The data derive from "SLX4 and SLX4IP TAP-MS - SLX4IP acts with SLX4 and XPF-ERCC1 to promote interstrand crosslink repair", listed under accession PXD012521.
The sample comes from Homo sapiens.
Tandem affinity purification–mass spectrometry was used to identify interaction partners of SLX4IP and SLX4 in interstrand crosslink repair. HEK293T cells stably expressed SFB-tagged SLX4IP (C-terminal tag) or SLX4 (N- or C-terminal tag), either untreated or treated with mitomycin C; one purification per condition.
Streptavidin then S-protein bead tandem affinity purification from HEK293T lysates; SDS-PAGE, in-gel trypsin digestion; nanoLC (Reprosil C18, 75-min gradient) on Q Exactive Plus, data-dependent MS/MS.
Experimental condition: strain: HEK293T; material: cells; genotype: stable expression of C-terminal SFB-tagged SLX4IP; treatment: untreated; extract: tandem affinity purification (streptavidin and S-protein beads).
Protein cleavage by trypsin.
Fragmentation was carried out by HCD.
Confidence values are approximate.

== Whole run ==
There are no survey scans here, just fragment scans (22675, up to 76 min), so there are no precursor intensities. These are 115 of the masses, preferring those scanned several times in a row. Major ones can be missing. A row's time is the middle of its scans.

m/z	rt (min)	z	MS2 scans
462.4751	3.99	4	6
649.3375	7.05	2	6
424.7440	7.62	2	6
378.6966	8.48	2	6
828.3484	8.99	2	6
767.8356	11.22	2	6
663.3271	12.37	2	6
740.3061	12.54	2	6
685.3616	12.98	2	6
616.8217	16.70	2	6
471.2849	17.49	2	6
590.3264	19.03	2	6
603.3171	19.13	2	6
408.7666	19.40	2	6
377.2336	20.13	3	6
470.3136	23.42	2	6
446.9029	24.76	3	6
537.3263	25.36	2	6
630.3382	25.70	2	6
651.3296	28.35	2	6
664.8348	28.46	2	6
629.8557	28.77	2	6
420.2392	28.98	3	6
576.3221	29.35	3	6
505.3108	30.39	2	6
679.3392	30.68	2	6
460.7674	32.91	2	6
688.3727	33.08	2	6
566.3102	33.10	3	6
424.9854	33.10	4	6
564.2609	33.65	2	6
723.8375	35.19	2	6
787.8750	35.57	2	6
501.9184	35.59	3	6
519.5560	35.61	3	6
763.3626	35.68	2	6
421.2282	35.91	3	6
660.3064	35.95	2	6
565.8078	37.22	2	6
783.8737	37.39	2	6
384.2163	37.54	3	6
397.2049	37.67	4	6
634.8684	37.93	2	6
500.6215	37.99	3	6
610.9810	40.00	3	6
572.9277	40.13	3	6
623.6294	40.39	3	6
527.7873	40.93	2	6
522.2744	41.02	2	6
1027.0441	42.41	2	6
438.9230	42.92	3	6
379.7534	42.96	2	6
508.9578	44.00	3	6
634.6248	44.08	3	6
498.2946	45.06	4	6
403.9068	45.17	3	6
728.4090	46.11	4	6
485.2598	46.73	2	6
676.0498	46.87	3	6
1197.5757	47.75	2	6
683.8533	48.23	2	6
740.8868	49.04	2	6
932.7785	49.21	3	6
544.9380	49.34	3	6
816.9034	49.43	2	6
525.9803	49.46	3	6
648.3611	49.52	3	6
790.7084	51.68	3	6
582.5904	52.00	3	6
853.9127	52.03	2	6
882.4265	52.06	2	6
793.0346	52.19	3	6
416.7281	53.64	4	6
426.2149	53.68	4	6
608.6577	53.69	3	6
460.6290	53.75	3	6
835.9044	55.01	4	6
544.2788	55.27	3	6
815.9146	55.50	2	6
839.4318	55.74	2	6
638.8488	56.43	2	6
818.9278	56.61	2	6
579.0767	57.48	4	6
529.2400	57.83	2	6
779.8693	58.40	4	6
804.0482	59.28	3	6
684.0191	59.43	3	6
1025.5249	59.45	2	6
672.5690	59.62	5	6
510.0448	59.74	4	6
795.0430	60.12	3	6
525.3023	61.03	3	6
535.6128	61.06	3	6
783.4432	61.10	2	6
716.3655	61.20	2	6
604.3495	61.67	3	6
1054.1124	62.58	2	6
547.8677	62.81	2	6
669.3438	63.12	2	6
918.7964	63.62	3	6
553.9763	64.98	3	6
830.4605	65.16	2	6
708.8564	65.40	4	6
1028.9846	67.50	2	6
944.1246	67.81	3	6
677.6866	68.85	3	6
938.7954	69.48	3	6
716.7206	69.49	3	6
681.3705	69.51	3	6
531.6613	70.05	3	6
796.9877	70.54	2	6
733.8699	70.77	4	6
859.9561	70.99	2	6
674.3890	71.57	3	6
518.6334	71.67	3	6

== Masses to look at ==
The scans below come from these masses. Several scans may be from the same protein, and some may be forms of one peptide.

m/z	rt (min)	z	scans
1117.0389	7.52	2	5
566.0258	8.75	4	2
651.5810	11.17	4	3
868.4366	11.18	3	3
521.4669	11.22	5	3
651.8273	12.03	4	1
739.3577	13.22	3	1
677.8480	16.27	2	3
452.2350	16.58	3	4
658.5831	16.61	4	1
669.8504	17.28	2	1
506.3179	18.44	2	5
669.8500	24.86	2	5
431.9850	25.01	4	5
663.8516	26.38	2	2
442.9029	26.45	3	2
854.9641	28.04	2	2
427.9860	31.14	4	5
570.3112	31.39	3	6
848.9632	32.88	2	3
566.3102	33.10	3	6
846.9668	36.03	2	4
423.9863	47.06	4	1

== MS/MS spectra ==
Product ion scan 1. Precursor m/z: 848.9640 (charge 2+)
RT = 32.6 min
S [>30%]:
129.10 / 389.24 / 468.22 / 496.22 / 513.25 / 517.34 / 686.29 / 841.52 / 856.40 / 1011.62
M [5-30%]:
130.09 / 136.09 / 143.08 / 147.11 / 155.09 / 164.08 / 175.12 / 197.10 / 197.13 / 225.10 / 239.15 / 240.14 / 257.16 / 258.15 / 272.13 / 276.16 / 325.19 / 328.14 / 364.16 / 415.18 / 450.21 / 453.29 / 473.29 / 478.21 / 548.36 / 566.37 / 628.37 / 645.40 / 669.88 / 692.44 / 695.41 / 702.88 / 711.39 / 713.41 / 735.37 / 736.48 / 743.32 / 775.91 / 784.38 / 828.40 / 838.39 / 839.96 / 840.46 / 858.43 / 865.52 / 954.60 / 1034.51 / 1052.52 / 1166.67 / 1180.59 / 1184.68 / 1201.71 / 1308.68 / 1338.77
Candidates, best first:
* AAESHW(kyn)GLPVQKLEK: 90%
From: Protein SLX4IP (SLX4IP, Q5VYV7)
Peak identities: 129.10: y1-H2O, 130.09: y1-NH3, 143.08: b2, 147.11: y1, 197.10: internal SH-CO, 197.13: internal PV, 225.10: internal SH, 257.16: internal QK, 258.15: y2-H2O, 272.13: b3, 276.16: y2, 325.19: internal PVQ, 328.14: internal HW(kyn), 389.24: y3, 415.18: internal SHW(kyn), 453.29: internal PVQK, 468.22: b9-H2O++, 478.21: b5-H2O, 496.22: b5, 517.34: y4, 566.37: internal PVQKL, 628.37: y5-NH3, 645.40: y5, 669.88: y11++, 686.29: b6, 695.41: internal PVQKLE, 702.88: b13-NH3++, 711.39: b13++, 713.41: y12++, 743.32: b7, 775.91: b14++, 828.40: a8, 838.39: b8-H2O, 839.96: precursor-H2O++, 840.46: precursor-H2O++ 13C, 841.52: y7, 856.40: b8, 954.60: y8, 1011.62: y9, 1034.51: b10-H2O, 1052.52: b10, 1180.59: b11, 1184.68: y10-NH3, 1201.71: y10, 1308.68: b12, 1338.77: y11

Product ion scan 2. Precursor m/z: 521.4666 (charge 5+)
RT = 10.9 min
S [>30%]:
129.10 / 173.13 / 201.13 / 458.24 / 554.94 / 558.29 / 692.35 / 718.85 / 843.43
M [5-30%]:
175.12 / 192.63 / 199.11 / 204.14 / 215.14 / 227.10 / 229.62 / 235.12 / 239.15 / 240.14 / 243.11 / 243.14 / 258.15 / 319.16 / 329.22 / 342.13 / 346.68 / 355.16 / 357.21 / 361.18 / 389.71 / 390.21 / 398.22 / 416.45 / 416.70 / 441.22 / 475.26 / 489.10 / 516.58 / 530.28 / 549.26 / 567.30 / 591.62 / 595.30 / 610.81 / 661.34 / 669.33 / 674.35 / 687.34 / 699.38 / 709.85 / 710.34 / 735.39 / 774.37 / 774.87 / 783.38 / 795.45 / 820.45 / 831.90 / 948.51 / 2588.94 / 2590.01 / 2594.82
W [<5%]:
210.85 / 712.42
Candidates, best first:
* LEKVNQTQPEDTSGQQKPHPGER: 99%
From: Protein SLX4IP (SLX4IP, Q5VYV7)
Peak identities: 175.12: y1, 199.11: internal PE-CO, 215.14: a2, 227.10: internal PE, 229.62: y4++, 235.12: internal PH, 240.14: internal EK-H2O, 243.11: internal NQ, 243.14: b2, 258.15: internal EK, 342.13: internal PED, 346.68: y6++, 355.16: internal QPE, 357.21: internal EKV, 361.18: y3, 398.22: b7-H2O++, 458.24: y4, 554.94: y15+++, 558.29: y10-H2O++, 567.30: y10++, 595.30: y5, 610.81: y11++, 661.34: y12++, 692.35: y6, 709.85: y13-H2O++, 710.34: y13-NH3++, 718.85: y13++, 774.37: y14-H2O++, 774.87: y14-NH3++, 783.38: y14++, 795.45: b7-H2O, 820.45: y7, 831.90: y15++, 948.51: y8

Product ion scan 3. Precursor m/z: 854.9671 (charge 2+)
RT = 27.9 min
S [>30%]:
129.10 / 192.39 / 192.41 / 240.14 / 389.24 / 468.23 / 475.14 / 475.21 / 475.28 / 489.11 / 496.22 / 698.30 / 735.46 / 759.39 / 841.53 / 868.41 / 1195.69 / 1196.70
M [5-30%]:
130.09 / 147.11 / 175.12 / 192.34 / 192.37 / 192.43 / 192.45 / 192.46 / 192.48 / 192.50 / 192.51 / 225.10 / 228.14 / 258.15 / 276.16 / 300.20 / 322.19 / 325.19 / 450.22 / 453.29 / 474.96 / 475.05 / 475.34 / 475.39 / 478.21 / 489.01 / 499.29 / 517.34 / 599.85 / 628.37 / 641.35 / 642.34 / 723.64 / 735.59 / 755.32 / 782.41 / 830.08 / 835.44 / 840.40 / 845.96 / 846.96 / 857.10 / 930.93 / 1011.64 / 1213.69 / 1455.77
Relative to scan 1, this peptide measures about 12.01 Da heavier. The peaks in common include scan 1's b5, y1, y2, y3, y4, y7 and y9. Shifted by that mass: scan 1's b6 to 698.30, b7 to 755.32, b8 to 868.41, y10 to 1213.69.
Candidates, best first:
* AAESHW(ox)GLPVQKLEK: 90%
From: Protein SLX4IP (SLX4IP, Q5VYV7)
Peak identities: 129.10: y1-H2O, 130.09: y1-NH3, 147.11: y1, 258.15: y2-H2O, 276.16: y2, 325.19: internal PVQ, 389.24: y3, 453.29: internal PVQK, 468.23: a5, 478.21: b5-H2O, 496.22: b5, 499.29: internal QKLE, 517.34: y4, 628.37: y5-NH3, 698.30: b6, 755.32: b7, 841.53: y7, 845.96: precursor-H2O++, 868.41: b8, 1011.64: y9, 1195.69: y10-H2O, 1196.70: y10-H2O 13C, 1213.69: y10

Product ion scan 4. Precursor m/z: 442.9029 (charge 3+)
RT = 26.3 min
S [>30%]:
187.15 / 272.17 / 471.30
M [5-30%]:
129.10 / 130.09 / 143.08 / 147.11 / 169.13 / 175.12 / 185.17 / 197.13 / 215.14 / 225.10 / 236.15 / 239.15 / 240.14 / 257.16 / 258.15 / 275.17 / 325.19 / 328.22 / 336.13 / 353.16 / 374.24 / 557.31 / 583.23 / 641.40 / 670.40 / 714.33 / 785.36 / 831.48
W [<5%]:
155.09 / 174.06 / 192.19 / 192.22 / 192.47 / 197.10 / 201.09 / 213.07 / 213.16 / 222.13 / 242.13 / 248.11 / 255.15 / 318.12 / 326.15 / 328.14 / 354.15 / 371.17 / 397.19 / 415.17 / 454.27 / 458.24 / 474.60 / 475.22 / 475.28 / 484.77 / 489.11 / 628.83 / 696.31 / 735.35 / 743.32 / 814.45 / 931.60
Relative to scan 1, this peptide measures about 370.23 Da lighter. Shared peaks include scan 1's b2, b7 and y1. Shifted by that mass, divided by the ion's charge: scan 1's y5 to 275.17 (y2 here), y7 to 471.30 (y4 here), y9 to 641.40 (y6 here), y10 to 831.48 (y7 here), y11++ to 484.77 (y8++ here).
Candidates, best first:
* AAESHW(kyn)GLPVQK: 90%
From: Protein SLX4IP (SLX4IP, Q5VYV7)
Peak identities: 129.10: y1-H2O, 130.09: y1-NH3, 143.08: b2, 147.11: y1, 236.15: y4++, 257.16: y2-H2O, 258.15: y2-NH3, 275.17: y2, 325.19: internal PVQ, 336.13: internal ESH-H2O, 354.15: internal ESH, 374.24: y3, 415.17: internal SHW(kyn), 454.27: y4-NH3, 458.24: internal W(kyn)GLP, 471.30: y4, 484.77: y8++, 641.40: y6, 743.32: b7, 814.45: y7-NH3, 831.48: y7

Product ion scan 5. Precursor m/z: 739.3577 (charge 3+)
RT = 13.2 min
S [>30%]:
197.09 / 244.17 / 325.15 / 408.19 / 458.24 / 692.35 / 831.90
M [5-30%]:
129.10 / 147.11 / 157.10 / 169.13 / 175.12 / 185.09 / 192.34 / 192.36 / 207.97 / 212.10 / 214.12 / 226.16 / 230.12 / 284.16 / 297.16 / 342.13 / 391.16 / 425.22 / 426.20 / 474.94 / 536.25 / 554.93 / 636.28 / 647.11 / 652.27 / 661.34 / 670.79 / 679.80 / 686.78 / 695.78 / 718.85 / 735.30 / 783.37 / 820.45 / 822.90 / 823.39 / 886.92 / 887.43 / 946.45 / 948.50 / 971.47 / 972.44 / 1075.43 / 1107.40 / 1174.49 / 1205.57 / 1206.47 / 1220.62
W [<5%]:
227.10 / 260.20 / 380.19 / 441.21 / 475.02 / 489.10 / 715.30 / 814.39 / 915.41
Against scan 2, this peptide measures about 387.25 Da lighter. The peaks in common include scan 2's y4, y6, y7, y8, y12++, y13++, y14++ and y15++.
Candidates, best first:
* VN(-nh3)QTQPEDTSGQQKPHPGER: 60%
* VNQ(-nh3)TQPEDTSGQQKPHPGER: 10%
* other: 30%
Positional isomers that this scan does not fully resolve.
From: Protein SLX4IP (SLX4IP, Q5VYV7), if the peptide is right
Peak identities (best match): 175.12: y1, 197.09: b2, 212.10: internal QT-H2O, 226.16: internal KP, 227.10: internal PE, 230.12: internal QT, 297.16: a3, 325.15: b3, 342.13: internal PED, 408.19: b4-H2O, 426.20: b4, 441.21: y4-NH3, 458.24: y4, 536.25: b5-H2O, 661.34: y12++, 692.35: y6, 718.85: y13++, 783.37: y14++, 820.45: y7, 822.90: y15-H2O++, 823.39: y15-NH3++, 831.90: y15++, 886.92: y16-H2O++, 887.43: y16-NH3++, 946.45: y17++, 948.50: y8, 1220.62: y11

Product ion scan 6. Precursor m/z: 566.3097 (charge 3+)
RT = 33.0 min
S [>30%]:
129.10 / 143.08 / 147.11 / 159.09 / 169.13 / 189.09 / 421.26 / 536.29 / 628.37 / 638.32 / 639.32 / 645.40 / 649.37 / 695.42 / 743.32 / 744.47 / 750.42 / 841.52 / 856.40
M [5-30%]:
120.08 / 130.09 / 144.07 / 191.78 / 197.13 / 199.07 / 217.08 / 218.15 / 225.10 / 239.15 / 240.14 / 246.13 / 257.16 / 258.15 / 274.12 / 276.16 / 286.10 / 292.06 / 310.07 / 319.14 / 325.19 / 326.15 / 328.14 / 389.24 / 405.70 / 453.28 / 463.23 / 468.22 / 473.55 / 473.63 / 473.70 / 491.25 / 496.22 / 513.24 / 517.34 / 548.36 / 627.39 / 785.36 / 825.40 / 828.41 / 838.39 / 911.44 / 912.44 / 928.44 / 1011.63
Same neutral mass as scan 1, at another charge and at about the same time. Recurring here: that scan's b8, y1, y2, y3, y4, y5, y7 and y9.
Candidates, best first:
* AAESHW(kyn)GLPVQKLEK: 90%
From: Protein SLX4IP (SLX4IP, Q5VYV7)
Peak identities: 129.10: y1-H2O, 130.09: y1-NH3, 143.08: b2, 147.11: y1, 159.09: immonium W, 169.13: internal PV-CO, 189.09: internal ES-CO, 197.13: internal PV, 199.07: internal ES-H2O, 217.08: internal ES, 225.10: internal SH, 257.16: internal QK, 258.15: y2-H2O, 276.16: y2, 325.19: internal PVQ, 328.14: internal HW(kyn), 389.24: y3, 421.26: y7++, 453.28: internal PVQK, 468.22: b9-H2O++, 496.22: b5, 517.34: y4, 627.39: y5-H2O, 628.37: y5-NH3, 645.40: y5, 695.42: internal PVQKLE, 743.32: b7, 744.47: y6, 828.41: a8, 838.39: b8-H2O, 841.52: y7, 856.40: b8, 1011.63: y9

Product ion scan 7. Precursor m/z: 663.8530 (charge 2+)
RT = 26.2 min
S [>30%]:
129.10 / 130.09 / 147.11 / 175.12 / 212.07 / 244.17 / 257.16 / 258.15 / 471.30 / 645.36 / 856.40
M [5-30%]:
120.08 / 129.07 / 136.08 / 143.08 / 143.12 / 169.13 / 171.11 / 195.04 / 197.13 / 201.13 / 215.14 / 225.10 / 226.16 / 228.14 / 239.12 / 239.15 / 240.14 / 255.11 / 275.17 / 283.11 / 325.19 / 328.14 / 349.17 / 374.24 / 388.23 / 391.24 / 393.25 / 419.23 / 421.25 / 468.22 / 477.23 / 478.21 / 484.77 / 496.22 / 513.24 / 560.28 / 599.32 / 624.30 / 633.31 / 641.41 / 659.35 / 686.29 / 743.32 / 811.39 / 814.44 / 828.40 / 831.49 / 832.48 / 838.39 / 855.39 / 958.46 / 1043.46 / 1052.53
Same neutral mass as scan 4, at another charge and at about the same time. Shared peaks include that scan's b7, y1, y2, y3, y4, y6, y7 and y8++.
Candidates, best first:
* AAESHW(kyn)GLPVQK: 90%
From: Protein SLX4IP (SLX4IP, Q5VYV7)
Peak identities: 129.10: y1-H2O, 130.09: y1-NH3, 143.08: b2, 147.11: y1, 257.16: y2-H2O, 258.15: y2-NH3, 275.17: y2, 325.19: internal PVQ, 374.24: y3, 468.22: b9-H2O++, 471.30: y4, 477.23: b9++, 478.21: b5-H2O, 484.77: y8++, 496.22: b5, 641.41: y6, 686.29: b6, 743.32: b7, 814.44: y7-NH3, 828.40: a8, 831.49: y7, 838.39: b8-H2O, 856.40: b8, 1052.53: b10

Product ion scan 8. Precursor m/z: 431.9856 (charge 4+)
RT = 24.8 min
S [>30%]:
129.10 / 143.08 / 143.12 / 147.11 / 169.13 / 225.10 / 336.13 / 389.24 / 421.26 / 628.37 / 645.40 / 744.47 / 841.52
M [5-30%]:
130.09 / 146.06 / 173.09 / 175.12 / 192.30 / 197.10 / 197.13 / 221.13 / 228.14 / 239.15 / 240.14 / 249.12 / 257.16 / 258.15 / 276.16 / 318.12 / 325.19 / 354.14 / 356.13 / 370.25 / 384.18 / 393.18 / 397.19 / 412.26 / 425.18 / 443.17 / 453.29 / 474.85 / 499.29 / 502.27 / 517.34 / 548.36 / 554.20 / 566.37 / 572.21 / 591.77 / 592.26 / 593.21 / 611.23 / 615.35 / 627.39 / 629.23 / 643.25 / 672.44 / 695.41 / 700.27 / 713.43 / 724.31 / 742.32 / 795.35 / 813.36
Relative to scan 3, this peptide measures about 15.99 Da heavier. Shared peaks include that scan's y1, y2, y3, y4 and y7.
Candidates, best first:
* AAESHW(diox)GLPVQKLEK: 85%
* other: 15%
From: Protein SLX4IP (SLX4IP, Q5VYV7)
Peak identities: 129.10: y1-H2O, 130.09: y1-NH3, 143.08: b2, 147.11: y1, 258.15: y2-H2O, 276.16: y2, 325.19: internal PVQ, 336.13: internal ESH-H2O, 354.14: internal ESH, 370.25: internal QKL, 389.24: y3, 412.26: y7-H2O++, 421.26: y7++, 425.18: internal AESH, 443.17: internal SHW(diox), 453.29: internal PVQK, 499.29: internal QKLE, 517.34: y4, 566.37: internal PVQKL, 572.21: internal ESHW(diox), 615.35: y10++, 627.39: y5-H2O, 628.37: y5-NH3, 645.40: y5, 695.41: internal PVQKLE, 744.47: y6, 841.52: y7

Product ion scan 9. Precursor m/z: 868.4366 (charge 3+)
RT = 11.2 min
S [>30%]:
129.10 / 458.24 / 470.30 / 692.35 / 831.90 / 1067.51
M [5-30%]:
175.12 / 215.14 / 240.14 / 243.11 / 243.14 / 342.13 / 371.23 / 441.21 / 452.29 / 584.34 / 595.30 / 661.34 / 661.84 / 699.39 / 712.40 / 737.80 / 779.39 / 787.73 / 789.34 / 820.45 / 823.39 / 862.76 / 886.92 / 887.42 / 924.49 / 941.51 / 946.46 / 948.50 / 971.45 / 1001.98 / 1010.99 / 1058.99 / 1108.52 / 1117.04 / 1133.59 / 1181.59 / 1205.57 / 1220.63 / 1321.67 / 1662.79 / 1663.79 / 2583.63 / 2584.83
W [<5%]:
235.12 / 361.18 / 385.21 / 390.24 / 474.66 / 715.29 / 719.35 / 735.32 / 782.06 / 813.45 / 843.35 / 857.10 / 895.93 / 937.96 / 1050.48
The same neutral mass as scan 2, at another charge and at about the same time. Shared peaks include scan 2's y3, y4, y5, y6, y7, y8, y12++ and y15++.
Candidates, best first:
* LEKVNQTQPEDTSGQQKPHPGER: 99%
From: Protein SLX4IP (SLX4IP, Q5VYV7)
Peak identities: 175.12: y1, 215.14: a2, 235.12: internal PH, 243.11: internal NQ, 243.14: b2, 342.13: internal PED, 361.18: y3, 371.23: b3, 441.21: y4-NH3, 452.29: b4-H2O, 458.24: y4, 470.30: b4, 584.34: b5, 595.30: y5, 661.34: y12++, 661.84: y12++ 13C, 692.35: y6, 712.40: b6, 787.73: y21+++, 813.45: b7, 820.45: y7, 823.39: y15-NH3++, 831.90: y15++, 862.76: precursor-NH3+++, 886.92: y16-H2O++, 887.42: y16-NH3++, 895.93: y16++, 924.49: b8-NH3, 941.51: b8, 946.46: y17++, 948.50: y8, 1001.98: y18-NH3++, 1058.99: y19-NH3++, 1067.51: y19++, 1108.52: y20-NH3++, 1117.04: y20++, 1133.59: y10, 1220.63: y11, 1321.67: y12, 1662.79: y15, 1663.79: y15 13C

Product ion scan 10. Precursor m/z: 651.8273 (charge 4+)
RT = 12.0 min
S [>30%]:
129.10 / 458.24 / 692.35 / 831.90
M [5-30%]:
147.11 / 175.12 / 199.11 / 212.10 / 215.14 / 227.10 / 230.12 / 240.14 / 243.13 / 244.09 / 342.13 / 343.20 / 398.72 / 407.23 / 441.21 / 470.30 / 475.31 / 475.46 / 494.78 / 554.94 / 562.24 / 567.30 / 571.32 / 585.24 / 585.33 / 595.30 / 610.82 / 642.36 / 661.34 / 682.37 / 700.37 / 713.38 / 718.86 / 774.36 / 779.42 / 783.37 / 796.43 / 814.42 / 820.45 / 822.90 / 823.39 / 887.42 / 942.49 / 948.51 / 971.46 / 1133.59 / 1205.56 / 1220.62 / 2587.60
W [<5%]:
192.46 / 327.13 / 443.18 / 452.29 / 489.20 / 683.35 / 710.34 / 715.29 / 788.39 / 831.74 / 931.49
Relative to scan 2, the neutral mass is about 0.98 Da heavier. The peaks in common include scan 2's y8, y10++, y11++, y12++, y13++, y14++, y15++ and y15+++.
Candidates, best first:
* LEKVN(deam)QTQPEDTSGQQKPHPGER: 99%
From: Protein SLX4IP (SLX4IP, Q5VYV7)
Peak identities: 175.12: y1, 199.11: internal PE-CO, 212.10: internal QT-H2O, 215.14: a2, 227.10: internal PE, 230.12: internal QT, 243.13: b2, 244.09: internal N(deam)Q, 342.13: internal PED, 343.20: internal KVN(deam), 398.72: b7-H2O++, 441.21: y4-NH3, 443.18: internal PEDT, 452.29: b4-H2O, 458.24: y4, 470.30: b4, 554.94: y15+++, 567.30: y10++, 585.33: b5, 595.30: y5, 610.82: y11++, 661.34: y12++, 692.35: y6, 710.34: y13-NH3++, 713.38: b6, 718.86: y13++, 774.36: y14-H2O++, 783.37: y14++, 796.43: b7-H2O, 820.45: y7, 822.90: y15-H2O++, 823.39: y15-NH3++, 831.90: y15++, 887.42: y16-NH3++, 931.49: y8-NH3, 942.49: b8, 948.51: y8, 1133.59: y10, 1220.62: y11

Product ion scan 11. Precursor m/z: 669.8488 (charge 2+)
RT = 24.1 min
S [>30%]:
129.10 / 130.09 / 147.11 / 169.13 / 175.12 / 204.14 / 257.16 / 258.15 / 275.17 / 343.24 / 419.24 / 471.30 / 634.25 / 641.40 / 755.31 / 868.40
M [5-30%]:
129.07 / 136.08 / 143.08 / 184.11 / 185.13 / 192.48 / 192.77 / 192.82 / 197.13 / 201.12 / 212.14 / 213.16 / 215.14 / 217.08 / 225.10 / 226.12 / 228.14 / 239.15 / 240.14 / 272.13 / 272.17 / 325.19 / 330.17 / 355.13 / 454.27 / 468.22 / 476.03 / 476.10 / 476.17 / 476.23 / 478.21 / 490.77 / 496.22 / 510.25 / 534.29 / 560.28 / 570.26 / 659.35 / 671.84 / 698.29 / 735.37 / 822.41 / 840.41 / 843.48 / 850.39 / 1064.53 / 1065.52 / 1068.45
Compared with scan 3, the neutral mass is about 370.24 Da lighter. Recurring here: that scan's b5, b6, b7, b8 and y1. Shifted by that mass: scan 3's y7 to 471.30 (y4 here), y9 to 641.40 (y6 here).
Candidates, best first:
* AAESHW(ox)GLPVQK: 90%
From: Protein SLX4IP (SLX4IP, Q5VYV7)
Peak identities: 129.10: y1-H2O, 130.09: y1-NH3, 143.08: b2, 147.11: y1, 169.13: internal PV-CO, 197.13: internal PV, 217.08: internal ES, 225.10: internal SH, 228.14: internal VQ, 257.16: y2-H2O, 258.15: y2-NH3, 272.13: b3, 275.17: y2, 325.19: internal PVQ, 454.27: y4-NH3, 468.22: a5, 471.30: y4, 478.21: b5-H2O, 490.77: y8++, 496.22: b5, 510.25: internal HW(ox)GL, 534.29: y9++, 641.40: y6, 698.29: b6, 755.31: b7, 840.41: a8, 843.48: y7, 850.39: b8-H2O, 868.40: b8, 1064.53: b10

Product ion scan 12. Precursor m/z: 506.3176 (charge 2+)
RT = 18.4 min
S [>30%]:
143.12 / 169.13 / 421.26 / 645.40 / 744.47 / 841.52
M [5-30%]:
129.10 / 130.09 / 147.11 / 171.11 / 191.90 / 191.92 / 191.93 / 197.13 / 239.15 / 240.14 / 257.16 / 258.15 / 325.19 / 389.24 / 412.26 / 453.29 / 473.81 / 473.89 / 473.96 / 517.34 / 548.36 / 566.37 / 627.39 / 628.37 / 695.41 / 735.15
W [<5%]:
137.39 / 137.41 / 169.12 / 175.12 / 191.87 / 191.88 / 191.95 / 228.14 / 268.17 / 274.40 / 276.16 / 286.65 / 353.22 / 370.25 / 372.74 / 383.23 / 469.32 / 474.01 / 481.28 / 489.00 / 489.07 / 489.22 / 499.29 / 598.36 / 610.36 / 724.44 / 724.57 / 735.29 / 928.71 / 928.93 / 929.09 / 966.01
Relative to scan 6, this peptide measures about 685.29 Da lighter. Recurring here: scan 6's y1, y2, y3, y4, y5, y6, y7 and y7++. Moved by the same mass: that scan's b8 to 171.11 (b2 here).
Candidates, best first:
* GLPVQKLEK: 99%
From: Protein SLX4IP (SLX4IP, Q5VYV7)
Peak identities: 129.10: y1-H2O, 130.09: y1-NH3, 143.12: a2, 147.11: y1, 169.13: internal PV-CO, 171.11: b2, 197.13: internal PV, 228.14: internal VQ, 257.16: internal QK, 258.15: y2-H2O, 268.17: b3, 276.16: y2, 325.19: internal PVQ, 370.25: internal QKL, 372.74: y6++, 389.24: y3, 412.26: y7-H2O++, 421.26: y7++, 453.29: internal PVQK, 469.32: internal VQKL, 499.29: internal QKLE, 517.34: y4, 566.37: internal PVQKL, 627.39: y5-H2O, 628.37: y5-NH3, 645.40: y5, 695.41: internal PVQKLE, 744.47: y6, 841.52: y7

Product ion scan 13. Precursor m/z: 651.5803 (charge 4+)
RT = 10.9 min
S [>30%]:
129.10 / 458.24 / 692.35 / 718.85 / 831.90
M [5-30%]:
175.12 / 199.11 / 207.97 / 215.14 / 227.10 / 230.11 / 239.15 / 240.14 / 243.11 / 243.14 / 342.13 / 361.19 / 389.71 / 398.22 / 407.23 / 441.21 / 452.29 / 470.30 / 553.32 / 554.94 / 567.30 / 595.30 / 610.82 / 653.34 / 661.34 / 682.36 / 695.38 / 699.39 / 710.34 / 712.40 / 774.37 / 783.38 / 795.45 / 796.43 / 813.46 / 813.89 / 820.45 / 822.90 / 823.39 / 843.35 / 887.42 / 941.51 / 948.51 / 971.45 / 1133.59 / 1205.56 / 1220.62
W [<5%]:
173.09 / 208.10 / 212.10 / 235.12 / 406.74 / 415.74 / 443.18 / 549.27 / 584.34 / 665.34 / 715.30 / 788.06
The same neutral mass as scan 9, in a different charge state and at about the same time. Shared peaks include that scan's y5, y6, y7, y8, y10, y11, y12++ and y15++.
Candidates, best first:
* LEKVNQTQPEDTSGQQKPHPGER: 99%
From: Protein SLX4IP (SLX4IP, Q5VYV7)
Peak identities: 175.12: y1, 199.11: internal PE-CO, 212.10: internal QT-H2O, 215.14: a2, 227.10: internal PE, 230.11: internal QT, 235.12: internal PH, 243.11: internal NQ, 243.14: b2, 342.13: internal PED, 361.19: y3, 398.22: b7-H2O++, 407.23: b7++, 441.21: y4-NH3, 443.18: internal PEDT, 452.29: b4-H2O, 458.24: y4, 470.30: b4, 554.94: y15+++, 567.30: y10++, 584.34: b5, 595.30: y5, 610.82: y11++, 661.34: y12++, 692.35: y6, 695.38: b6-NH3, 710.34: y13-NH3++, 712.40: b6, 718.85: y13++, 774.37: y14-H2O++, 783.38: y14++, 796.43: b7-NH3, 813.46: b7, 820.45: y7, 822.90: y15-H2O++, 823.39: y15-NH3++, 831.90: y15++, 887.42: y16-NH3++, 941.51: b8, 948.51: y8, 1133.59: y10, 1220.62: y11

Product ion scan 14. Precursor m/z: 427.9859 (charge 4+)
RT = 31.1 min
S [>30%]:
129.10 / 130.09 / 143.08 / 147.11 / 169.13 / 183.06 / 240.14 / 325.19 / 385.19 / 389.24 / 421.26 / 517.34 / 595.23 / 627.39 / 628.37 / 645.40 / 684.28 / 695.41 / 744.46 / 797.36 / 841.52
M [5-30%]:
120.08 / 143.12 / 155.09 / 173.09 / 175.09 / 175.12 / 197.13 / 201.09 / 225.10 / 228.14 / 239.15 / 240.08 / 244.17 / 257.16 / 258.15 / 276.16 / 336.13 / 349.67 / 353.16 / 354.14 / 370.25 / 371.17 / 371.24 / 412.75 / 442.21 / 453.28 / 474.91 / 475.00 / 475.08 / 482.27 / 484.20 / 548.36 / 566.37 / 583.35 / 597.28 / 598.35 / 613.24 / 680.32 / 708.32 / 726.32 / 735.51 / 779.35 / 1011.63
The same neutral mass as scan 3, at another charge, but 3 min later. Shared peaks include that scan's y1, y2, y3, y4, y7 and y9.
Candidates, best first:
* AAESHW(ox)GLPVQKLEK: 55%
* AAESH(ox)WGLPVQKLEK: 15%
* other: 30%
Positional isomers that this scan does not fully resolve.
From: Protein SLX4IP (SLX4IP, Q5VYV7), if the peptide is right
Peak identities (best match): 129.10: y1-H2O, 130.09: y1-NH3, 143.08: b2, 147.11: y1, 258.15: y2-H2O, 276.16: y2, 325.19: internal PVQ, 336.13: internal ESH-H2O, 354.14: internal ESH, 370.25: internal QKL, 371.24: y3-H2O, 389.24: y3, 412.75: y7-NH3++, 421.26: y7++, 453.28: internal PVQK, 484.20: internal SHW(ox)G, 517.34: y4, 566.37: internal PVQKL, 598.35: y10-H2O++, 627.39: y5-H2O, 628.37: y5-NH3, 645.40: y5, 695.41: internal PVQKLE, 744.46: y6, 841.52: y7, 1011.63: y9

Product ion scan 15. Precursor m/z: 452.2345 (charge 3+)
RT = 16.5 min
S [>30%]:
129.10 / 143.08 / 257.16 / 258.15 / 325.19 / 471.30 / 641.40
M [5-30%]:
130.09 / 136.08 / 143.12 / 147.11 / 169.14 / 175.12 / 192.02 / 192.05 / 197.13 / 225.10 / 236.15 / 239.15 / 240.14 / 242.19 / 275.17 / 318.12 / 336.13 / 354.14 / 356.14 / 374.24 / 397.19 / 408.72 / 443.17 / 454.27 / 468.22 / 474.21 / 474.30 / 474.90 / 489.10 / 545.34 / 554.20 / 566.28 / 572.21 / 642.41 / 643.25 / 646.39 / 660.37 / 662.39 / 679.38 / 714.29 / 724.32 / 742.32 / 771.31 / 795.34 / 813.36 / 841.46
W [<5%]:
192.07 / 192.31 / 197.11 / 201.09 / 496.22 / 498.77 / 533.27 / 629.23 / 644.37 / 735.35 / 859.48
Compared with scan 8, the neutral mass is about 370.23 Da lighter. Shared peaks include scan 8's b2 and y1. Moved by the same mass, divided by the ion's charge: that scan's y5 to 275.17 (y2 here), y6 to 374.24 (y3 here), y7 to 471.30 (y4 here), y7++ to 236.15 (y4++ here).
Candidates, best first:
* AAESHW(diox)GLPVQK: 90%
From: Protein SLX4IP (SLX4IP, Q5VYV7)
Peak identities: 129.10: y1-H2O, 130.09: y1-NH3, 143.08: b2, 147.11: y1, 236.15: y4++, 257.16: y2-H2O, 258.15: y2-NH3, 275.17: y2, 325.19: internal PVQ, 336.13: internal ESH-H2O, 354.14: internal ESH, 374.24: y3, 443.17: internal SHW(diox), 454.27: y4-NH3, 468.22: a5, 471.30: y4, 496.22: b5, 498.77: y8++, 572.21: internal ESHW(diox), 641.40: y6, 714.29: b6, 771.31: b7, 859.48: y7

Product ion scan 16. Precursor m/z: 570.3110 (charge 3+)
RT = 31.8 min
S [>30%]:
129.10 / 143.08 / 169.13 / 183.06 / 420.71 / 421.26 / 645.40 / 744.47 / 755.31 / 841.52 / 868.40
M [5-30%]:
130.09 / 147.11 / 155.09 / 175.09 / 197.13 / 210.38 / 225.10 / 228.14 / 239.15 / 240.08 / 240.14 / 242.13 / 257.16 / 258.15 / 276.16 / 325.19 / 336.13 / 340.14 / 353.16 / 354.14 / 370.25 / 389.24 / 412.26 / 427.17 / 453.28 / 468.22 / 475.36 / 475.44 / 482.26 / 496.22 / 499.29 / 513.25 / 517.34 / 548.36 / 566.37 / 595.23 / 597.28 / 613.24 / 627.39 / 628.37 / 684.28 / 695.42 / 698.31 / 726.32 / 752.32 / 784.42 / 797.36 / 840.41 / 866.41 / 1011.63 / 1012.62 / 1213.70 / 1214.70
Same neutral mass as scan 3, at another charge, but 4 min later. The peaks in common include that scan's b8, y1, y2, y3, y4, y7, y9 and y10.
Candidates, best first:
* AAESHW(ox)GLPVQKLEK: 90%
From: Protein SLX4IP (SLX4IP, Q5VYV7)
Peak identities: 129.10: y1-H2O, 130.09: y1-NH3, 143.08: b2, 147.11: y1, 169.13: internal PV-CO, 197.13: internal PV, 225.10: internal SH, 228.14: internal VQ, 257.16: internal QK, 258.15: y2-H2O, 276.16: y2, 325.19: internal PVQ, 336.13: internal ESH-H2O, 340.14: internal HW(ox), 354.14: internal ESH, 370.25: internal QKL, 389.24: y3, 412.26: y7-H2O++, 421.26: y7++, 427.17: internal SHW(ox), 453.28: internal PVQK, 468.22: a5, 496.22: b5, 499.29: internal QKLE, 517.34: y4, 566.37: internal PVQKL, 627.39: y5-H2O, 628.37: y5-NH3, 645.40: y5, 695.42: internal PVQKLE, 744.47: y6, 755.31: b7, 840.41: a8, 841.52: y7, 868.40: b8, 1011.63: y9, 1213.70: y10, 1214.70: y10 13C

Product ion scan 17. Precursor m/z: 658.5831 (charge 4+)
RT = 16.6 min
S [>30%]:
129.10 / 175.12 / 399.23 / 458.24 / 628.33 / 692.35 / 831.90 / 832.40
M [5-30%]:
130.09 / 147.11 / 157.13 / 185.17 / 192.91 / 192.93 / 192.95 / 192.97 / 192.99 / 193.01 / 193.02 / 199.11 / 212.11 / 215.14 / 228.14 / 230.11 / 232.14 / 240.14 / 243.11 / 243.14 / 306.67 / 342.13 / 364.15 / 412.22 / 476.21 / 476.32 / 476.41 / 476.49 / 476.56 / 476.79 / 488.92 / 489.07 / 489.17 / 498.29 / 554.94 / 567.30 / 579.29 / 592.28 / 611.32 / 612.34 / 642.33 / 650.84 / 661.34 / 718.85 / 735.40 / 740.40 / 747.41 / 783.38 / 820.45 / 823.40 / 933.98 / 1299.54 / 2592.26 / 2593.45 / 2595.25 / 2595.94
Candidates, best first:
* (fo)-LEKVNQTQPEDTSGQQKPHPGER: 50%
* LEK(fo)VNQTQPEDTSGQQKPHPGER: 40%
Positional isomers that this scan does not fully resolve.
From: Protein SLX4IP (SLX4IP, Q5VYV7)
Peak identities (best match): 175.12: y1, 212.11: internal QT-H2O, 230.11: internal QT, 243.11: internal NQ, 243.14: a2, 306.67: b5++, 342.13: internal PED, 399.23: b3, 412.22: b7-H2O++, 458.24: y4, 498.29: b4, 554.94: y15+++, 567.30: y10++, 612.34: b5, 661.34: y12++, 692.35: y6, 718.85: y13++, 740.40: b6, 783.38: y14++, 820.45: y7, 823.40: y15-NH3++, 831.90: y15++, 832.40: y15++ 13C

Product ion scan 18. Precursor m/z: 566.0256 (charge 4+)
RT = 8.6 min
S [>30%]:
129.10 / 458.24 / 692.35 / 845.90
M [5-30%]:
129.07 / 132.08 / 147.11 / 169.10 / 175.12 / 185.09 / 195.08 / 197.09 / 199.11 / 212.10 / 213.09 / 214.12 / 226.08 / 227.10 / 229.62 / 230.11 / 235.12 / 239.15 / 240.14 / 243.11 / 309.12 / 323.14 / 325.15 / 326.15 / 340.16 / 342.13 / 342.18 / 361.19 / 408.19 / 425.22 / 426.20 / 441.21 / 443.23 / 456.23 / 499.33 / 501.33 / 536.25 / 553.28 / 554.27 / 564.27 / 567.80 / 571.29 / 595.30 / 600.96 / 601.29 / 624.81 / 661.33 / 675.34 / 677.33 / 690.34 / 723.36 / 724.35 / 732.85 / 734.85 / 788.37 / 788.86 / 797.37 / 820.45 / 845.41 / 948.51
Compared with scan 9, the neutral mass is about 342.21 Da lighter. The peaks in common include scan 9's y1, y3, y4, y5, y6, y7 and y8.
Candidates, best first:
* VNQTQPEDTS(fo)GQQKPHPGER: 85%
* other: 15%
From: Protein SLX4IP (SLX4IP, Q5VYV7)
Peak identities: 175.12: y1, 197.09: b2-NH3, 199.11: internal PE-CO, 212.10: internal QT-H2O, 214.12: b2, 227.10: internal PE, 229.62: y4++, 230.11: internal QT, 235.12: internal PH, 243.11: internal NQ, 325.15: b3-NH3, 342.13: internal PED, 342.18: b3, 361.19: y3, 425.22: b4-H2O, 426.20: b4-NH3, 441.21: y4-NH3, 443.23: b4, 458.24: y4, 553.28: b5-H2O, 554.27: b5-NH3, 564.27: y15+++, 571.29: b5, 595.30: y5, 624.81: y11++, 675.34: y12++, 692.35: y6, 732.85: y13++, 788.37: y14-H2O++, 788.86: y14-NH3++, 820.45: y7, 845.90: y15++, 948.51: y8

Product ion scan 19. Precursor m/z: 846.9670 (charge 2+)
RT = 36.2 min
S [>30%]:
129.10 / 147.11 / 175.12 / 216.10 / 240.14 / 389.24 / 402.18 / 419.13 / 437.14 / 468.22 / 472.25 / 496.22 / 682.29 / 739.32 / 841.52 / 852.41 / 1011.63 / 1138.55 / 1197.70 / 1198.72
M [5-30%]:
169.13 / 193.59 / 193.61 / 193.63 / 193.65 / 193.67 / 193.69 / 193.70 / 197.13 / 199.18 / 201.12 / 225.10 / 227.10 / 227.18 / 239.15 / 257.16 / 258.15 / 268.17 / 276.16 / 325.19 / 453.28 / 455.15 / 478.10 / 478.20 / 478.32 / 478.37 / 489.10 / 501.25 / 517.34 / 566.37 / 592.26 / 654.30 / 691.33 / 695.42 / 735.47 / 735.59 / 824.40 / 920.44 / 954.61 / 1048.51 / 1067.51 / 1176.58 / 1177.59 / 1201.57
Relative to scan 6, this peptide measures about 3.99 Da lighter. Recurring here: scan 6's b5, y1, y2, y3, y4, y7 and y9. Shifted by that mass: scan 6's b7 to 739.32, b8 to 852.41.
Candidates, best first:
* AAESHWGLPVQKLEK: 99%
From: Protein SLX4IP (SLX4IP, Q5VYV7)
Peak identities: 129.10: y1-H2O, 147.11: y1, 258.15: y2-H2O, 268.17: internal GLP, 276.16: y2, 325.19: internal PVQ, 389.24: y3, 453.28: internal PVQK, 468.22: a5, 478.20: b5-H2O, 496.22: b5, 517.34: y4, 566.37: internal PVQKL, 654.30: a6, 682.29: b6, 695.42: internal PVQKLE, 739.32: b7, 841.52: y7, 852.41: b8, 954.61: y8, 1011.63: y9, 1048.51: b10, 1176.58: b11, 1177.59: b11 13C, 1197.70: y10

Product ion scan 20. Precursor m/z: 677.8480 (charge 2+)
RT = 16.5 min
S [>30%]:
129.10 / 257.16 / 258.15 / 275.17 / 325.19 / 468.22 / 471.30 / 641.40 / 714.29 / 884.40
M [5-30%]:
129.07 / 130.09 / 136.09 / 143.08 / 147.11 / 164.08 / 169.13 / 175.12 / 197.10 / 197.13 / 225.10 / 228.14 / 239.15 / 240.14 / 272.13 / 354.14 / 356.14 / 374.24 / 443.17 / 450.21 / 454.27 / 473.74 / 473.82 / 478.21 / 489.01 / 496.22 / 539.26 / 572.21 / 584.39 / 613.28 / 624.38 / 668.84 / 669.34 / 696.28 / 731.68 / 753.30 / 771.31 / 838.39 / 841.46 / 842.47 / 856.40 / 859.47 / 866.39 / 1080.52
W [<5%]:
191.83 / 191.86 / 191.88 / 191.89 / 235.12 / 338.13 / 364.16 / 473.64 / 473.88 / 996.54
Same neutral mass as scan 15, at another charge and at about the same time. Shared peaks include scan 15's b6, b7, y1, y2, y3, y4, y6 and y7.
Candidates, best first:
* AAESHW(diox)GLPVQK: 90%
From: Protein SLX4IP (SLX4IP, Q5VYV7)
Peak identities: 129.10: y1-H2O, 130.09: y1-NH3, 143.08: b2, 147.11: y1, 169.13: internal PV-CO, 197.10: internal SH-CO, 197.13: internal PV, 225.10: internal SH, 228.14: internal VQ, 257.16: y2-H2O, 258.15: y2-NH3, 272.13: b3, 275.17: y2, 325.19: internal PVQ, 354.14: internal ESH, 356.14: internal HW(diox), 374.24: y3, 443.17: internal SHW(diox), 454.27: y4-NH3, 468.22: a5, 471.30: y4, 478.21: b5-H2O, 496.22: b5, 572.21: internal ESHW(diox), 624.38: y6-NH3, 641.40: y6, 668.84: precursor-H2O++, 669.34: precursor-NH3++, 696.28: b6-H2O, 714.29: b6, 753.30: b7-H2O, 771.31: b7, 856.40: a8, 859.47: y7, 866.39: b8-H2O, 884.40: b8, 996.54: y8, 1080.52: b10

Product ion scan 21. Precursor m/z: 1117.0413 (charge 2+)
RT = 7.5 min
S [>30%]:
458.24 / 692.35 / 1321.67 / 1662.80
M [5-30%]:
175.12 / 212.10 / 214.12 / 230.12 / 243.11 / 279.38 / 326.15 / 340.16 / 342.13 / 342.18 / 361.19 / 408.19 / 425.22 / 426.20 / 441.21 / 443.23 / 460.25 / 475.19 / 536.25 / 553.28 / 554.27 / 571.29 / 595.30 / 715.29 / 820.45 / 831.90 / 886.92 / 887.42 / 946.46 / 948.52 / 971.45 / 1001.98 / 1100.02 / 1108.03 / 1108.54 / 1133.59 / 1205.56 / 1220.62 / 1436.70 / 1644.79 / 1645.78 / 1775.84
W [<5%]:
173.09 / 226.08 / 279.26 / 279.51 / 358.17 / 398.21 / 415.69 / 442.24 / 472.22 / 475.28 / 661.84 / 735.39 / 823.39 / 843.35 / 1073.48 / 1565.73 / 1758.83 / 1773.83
Relative to scan 18, this peptide measures about 28.01 Da lighter. Recurring here: that scan's b5, y1, y3, y4, y5, y6, y7 and y8. Shifted by that mass, divided by the ion's charge: that scan's y15++ to 831.90.
Candidates, best first:
* VNQTQPEDTSGQQKPHPGER: 99%
From: Protein SLX4IP (SLX4IP, Q5VYV7)
Peak identities: 175.12: y1, 212.10: internal QT-H2O, 214.12: b2, 230.12: internal QT, 243.11: internal NQ, 340.16: internal QTQ-H2O, 342.13: internal PED, 342.18: b3, 358.17: internal QTQ, 361.19: y3, 425.22: b4-H2O, 426.20: b4-NH3, 441.21: y4-NH3, 442.24: internal GQQK, 443.23: b4, 458.24: y4, 472.22: internal NQTQ, 553.28: b5-H2O, 571.29: b5, 595.30: y5, 692.35: y6, 820.45: y7, 823.39: y15-NH3++, 831.90: y15++, 886.92: y16-H2O++, 887.42: y16-NH3++, 946.46: y17++, 948.52: y8, 1001.98: y18-NH3++, 1108.03: precursor-H2O++, 1108.54: precursor-NH3++, 1133.59: y10, 1220.62: y11, 1321.67: y12, 1436.70: y13, 1565.73: y14, 1644.79: y15-H2O, 1645.78: y15-NH3, 1662.80: y15, 1758.83: b16-NH3, 1773.83: y16-NH3, 1775.84: b16

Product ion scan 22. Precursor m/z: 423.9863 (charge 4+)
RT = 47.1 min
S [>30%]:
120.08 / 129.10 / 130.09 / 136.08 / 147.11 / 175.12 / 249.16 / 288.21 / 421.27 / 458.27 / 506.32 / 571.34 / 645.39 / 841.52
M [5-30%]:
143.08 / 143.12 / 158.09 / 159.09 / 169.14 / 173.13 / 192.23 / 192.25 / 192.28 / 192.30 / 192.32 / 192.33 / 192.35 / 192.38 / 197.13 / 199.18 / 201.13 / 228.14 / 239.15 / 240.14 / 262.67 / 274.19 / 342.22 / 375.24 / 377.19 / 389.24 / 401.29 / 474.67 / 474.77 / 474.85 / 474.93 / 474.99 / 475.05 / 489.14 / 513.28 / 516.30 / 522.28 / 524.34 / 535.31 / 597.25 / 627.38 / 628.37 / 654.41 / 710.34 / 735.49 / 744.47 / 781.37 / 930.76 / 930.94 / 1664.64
The same neutral mass as scan 19, in a different charge state, but 11 min later. The peaks in common include scan 19's y1, y3 and y7.
Candidates, best first:
* AAESHWGLPVQKLEK: 99%
From: Protein SLX4IP (SLX4IP, Q5VYV7)
Peak identities: 129.10: y1-H2O, 130.09: y1-NH3, 143.08: b2, 147.11: y1, 159.09: immonium W, 389.24: y3, 421.27: y7++, 506.32: y9++, 627.38: y5-H2O, 628.37: y5-NH3, 645.39: y5, 744.47: y6, 841.52: y7

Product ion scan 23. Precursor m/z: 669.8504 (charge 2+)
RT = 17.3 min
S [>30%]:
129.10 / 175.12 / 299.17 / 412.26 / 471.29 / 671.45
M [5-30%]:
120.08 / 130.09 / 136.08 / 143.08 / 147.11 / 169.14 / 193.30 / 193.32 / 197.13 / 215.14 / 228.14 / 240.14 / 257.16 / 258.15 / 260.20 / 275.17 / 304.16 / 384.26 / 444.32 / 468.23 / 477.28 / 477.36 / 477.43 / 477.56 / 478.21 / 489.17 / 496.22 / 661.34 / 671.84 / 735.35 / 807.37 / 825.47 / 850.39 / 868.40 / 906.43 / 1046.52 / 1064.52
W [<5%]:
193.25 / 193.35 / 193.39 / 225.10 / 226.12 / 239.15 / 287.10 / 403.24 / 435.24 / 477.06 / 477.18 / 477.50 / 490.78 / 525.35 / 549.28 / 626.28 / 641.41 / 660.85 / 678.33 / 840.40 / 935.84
The same precursor as scan 11, but 7 min earlier. Shared peaks include scan 11's b5, b8, b10, y1, y2, y4, y6 and y8++.
Candidates, best first:
* AAESHW(ox)GLPVQK: 90%
From: Protein SLX4IP (SLX4IP, Q5VYV7)
Peak identities: 129.10: y1-H2O, 130.09: y1-NH3, 143.08: b2, 147.11: y1, 257.16: y2-H2O, 258.15: y2-NH3, 275.17: y2, 468.23: a5, 471.29: y4, 478.21: b5-H2O, 490.78: y8++, 496.22: b5, 641.41: y6, 660.85: precursor-H2O++, 661.34: precursor-NH3++, 840.40: a8, 850.39: b8-H2O, 868.40: b8, 1046.52: b10-H2O, 1064.52: b10

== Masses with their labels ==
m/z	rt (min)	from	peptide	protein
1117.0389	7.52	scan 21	VNQTQPEDTSGQQKPHPGER	SLX4IP
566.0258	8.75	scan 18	VNQTQPEDTS(fo)GQQKPHPGER	SLX4IP
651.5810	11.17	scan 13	LEKVNQTQPEDTSGQQKPHPGER	SLX4IP
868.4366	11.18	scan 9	LEKVNQTQPEDTSGQQKPHPGER	SLX4IP
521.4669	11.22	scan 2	LEKVNQTQPEDTSGQQKPHPGER	SLX4IP
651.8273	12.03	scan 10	LEKVN(deam)QTQPEDTSGQQKPHPGER	SLX4IP
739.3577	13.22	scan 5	VN(-nh3)QTQPEDTSGQQKPHPGER (uncertain)	SLX4IP, if the peptide is right
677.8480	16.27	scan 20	AAESHW(diox)GLPVQK	SLX4IP
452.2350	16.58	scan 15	AAESHW(diox)GLPVQK	SLX4IP
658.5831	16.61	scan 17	(fo)-LEKVNQTQPEDTSGQQKPHPGER (site uncertain)	SLX4IP
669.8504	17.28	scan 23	AAESHW(ox)GLPVQK	SLX4IP
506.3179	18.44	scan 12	GLPVQKLEK	SLX4IP
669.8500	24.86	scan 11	AAESHW(ox)GLPVQK	SLX4IP
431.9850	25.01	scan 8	AAESHW(diox)GLPVQKLEK	SLX4IP
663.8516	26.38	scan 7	AAESHW(kyn)GLPVQK	SLX4IP
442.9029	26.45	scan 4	AAESHW(kyn)GLPVQK	SLX4IP
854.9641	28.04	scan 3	AAESHW(ox)GLPVQKLEK	SLX4IP
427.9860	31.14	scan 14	AAESHW(ox)GLPVQKLEK (uncertain)	SLX4IP, if the peptide is right
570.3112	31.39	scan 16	AAESHW(ox)GLPVQKLEK	SLX4IP
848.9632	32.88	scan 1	AAESHW(kyn)GLPVQKLEK	SLX4IP
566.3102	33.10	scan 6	AAESHW(kyn)GLPVQKLEK	SLX4IP
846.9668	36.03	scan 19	AAESHWGLPVQKLEK	SLX4IP
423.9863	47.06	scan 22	AAESHWGLPVQKLEK	SLX4IP

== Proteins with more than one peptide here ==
- Scans 1, 2, 3, 4, 6, 7, 8, 9, 10, 11, 12, 13, 15, 16, 17, 18, 19, 20, 21, 22 and 23: 5 peptides of Protein SLX4IP (SLX4IP, Q5VYV7). These scans cover residues 228-262 of its 408 residues. Scans 5 and 14 may belong here too.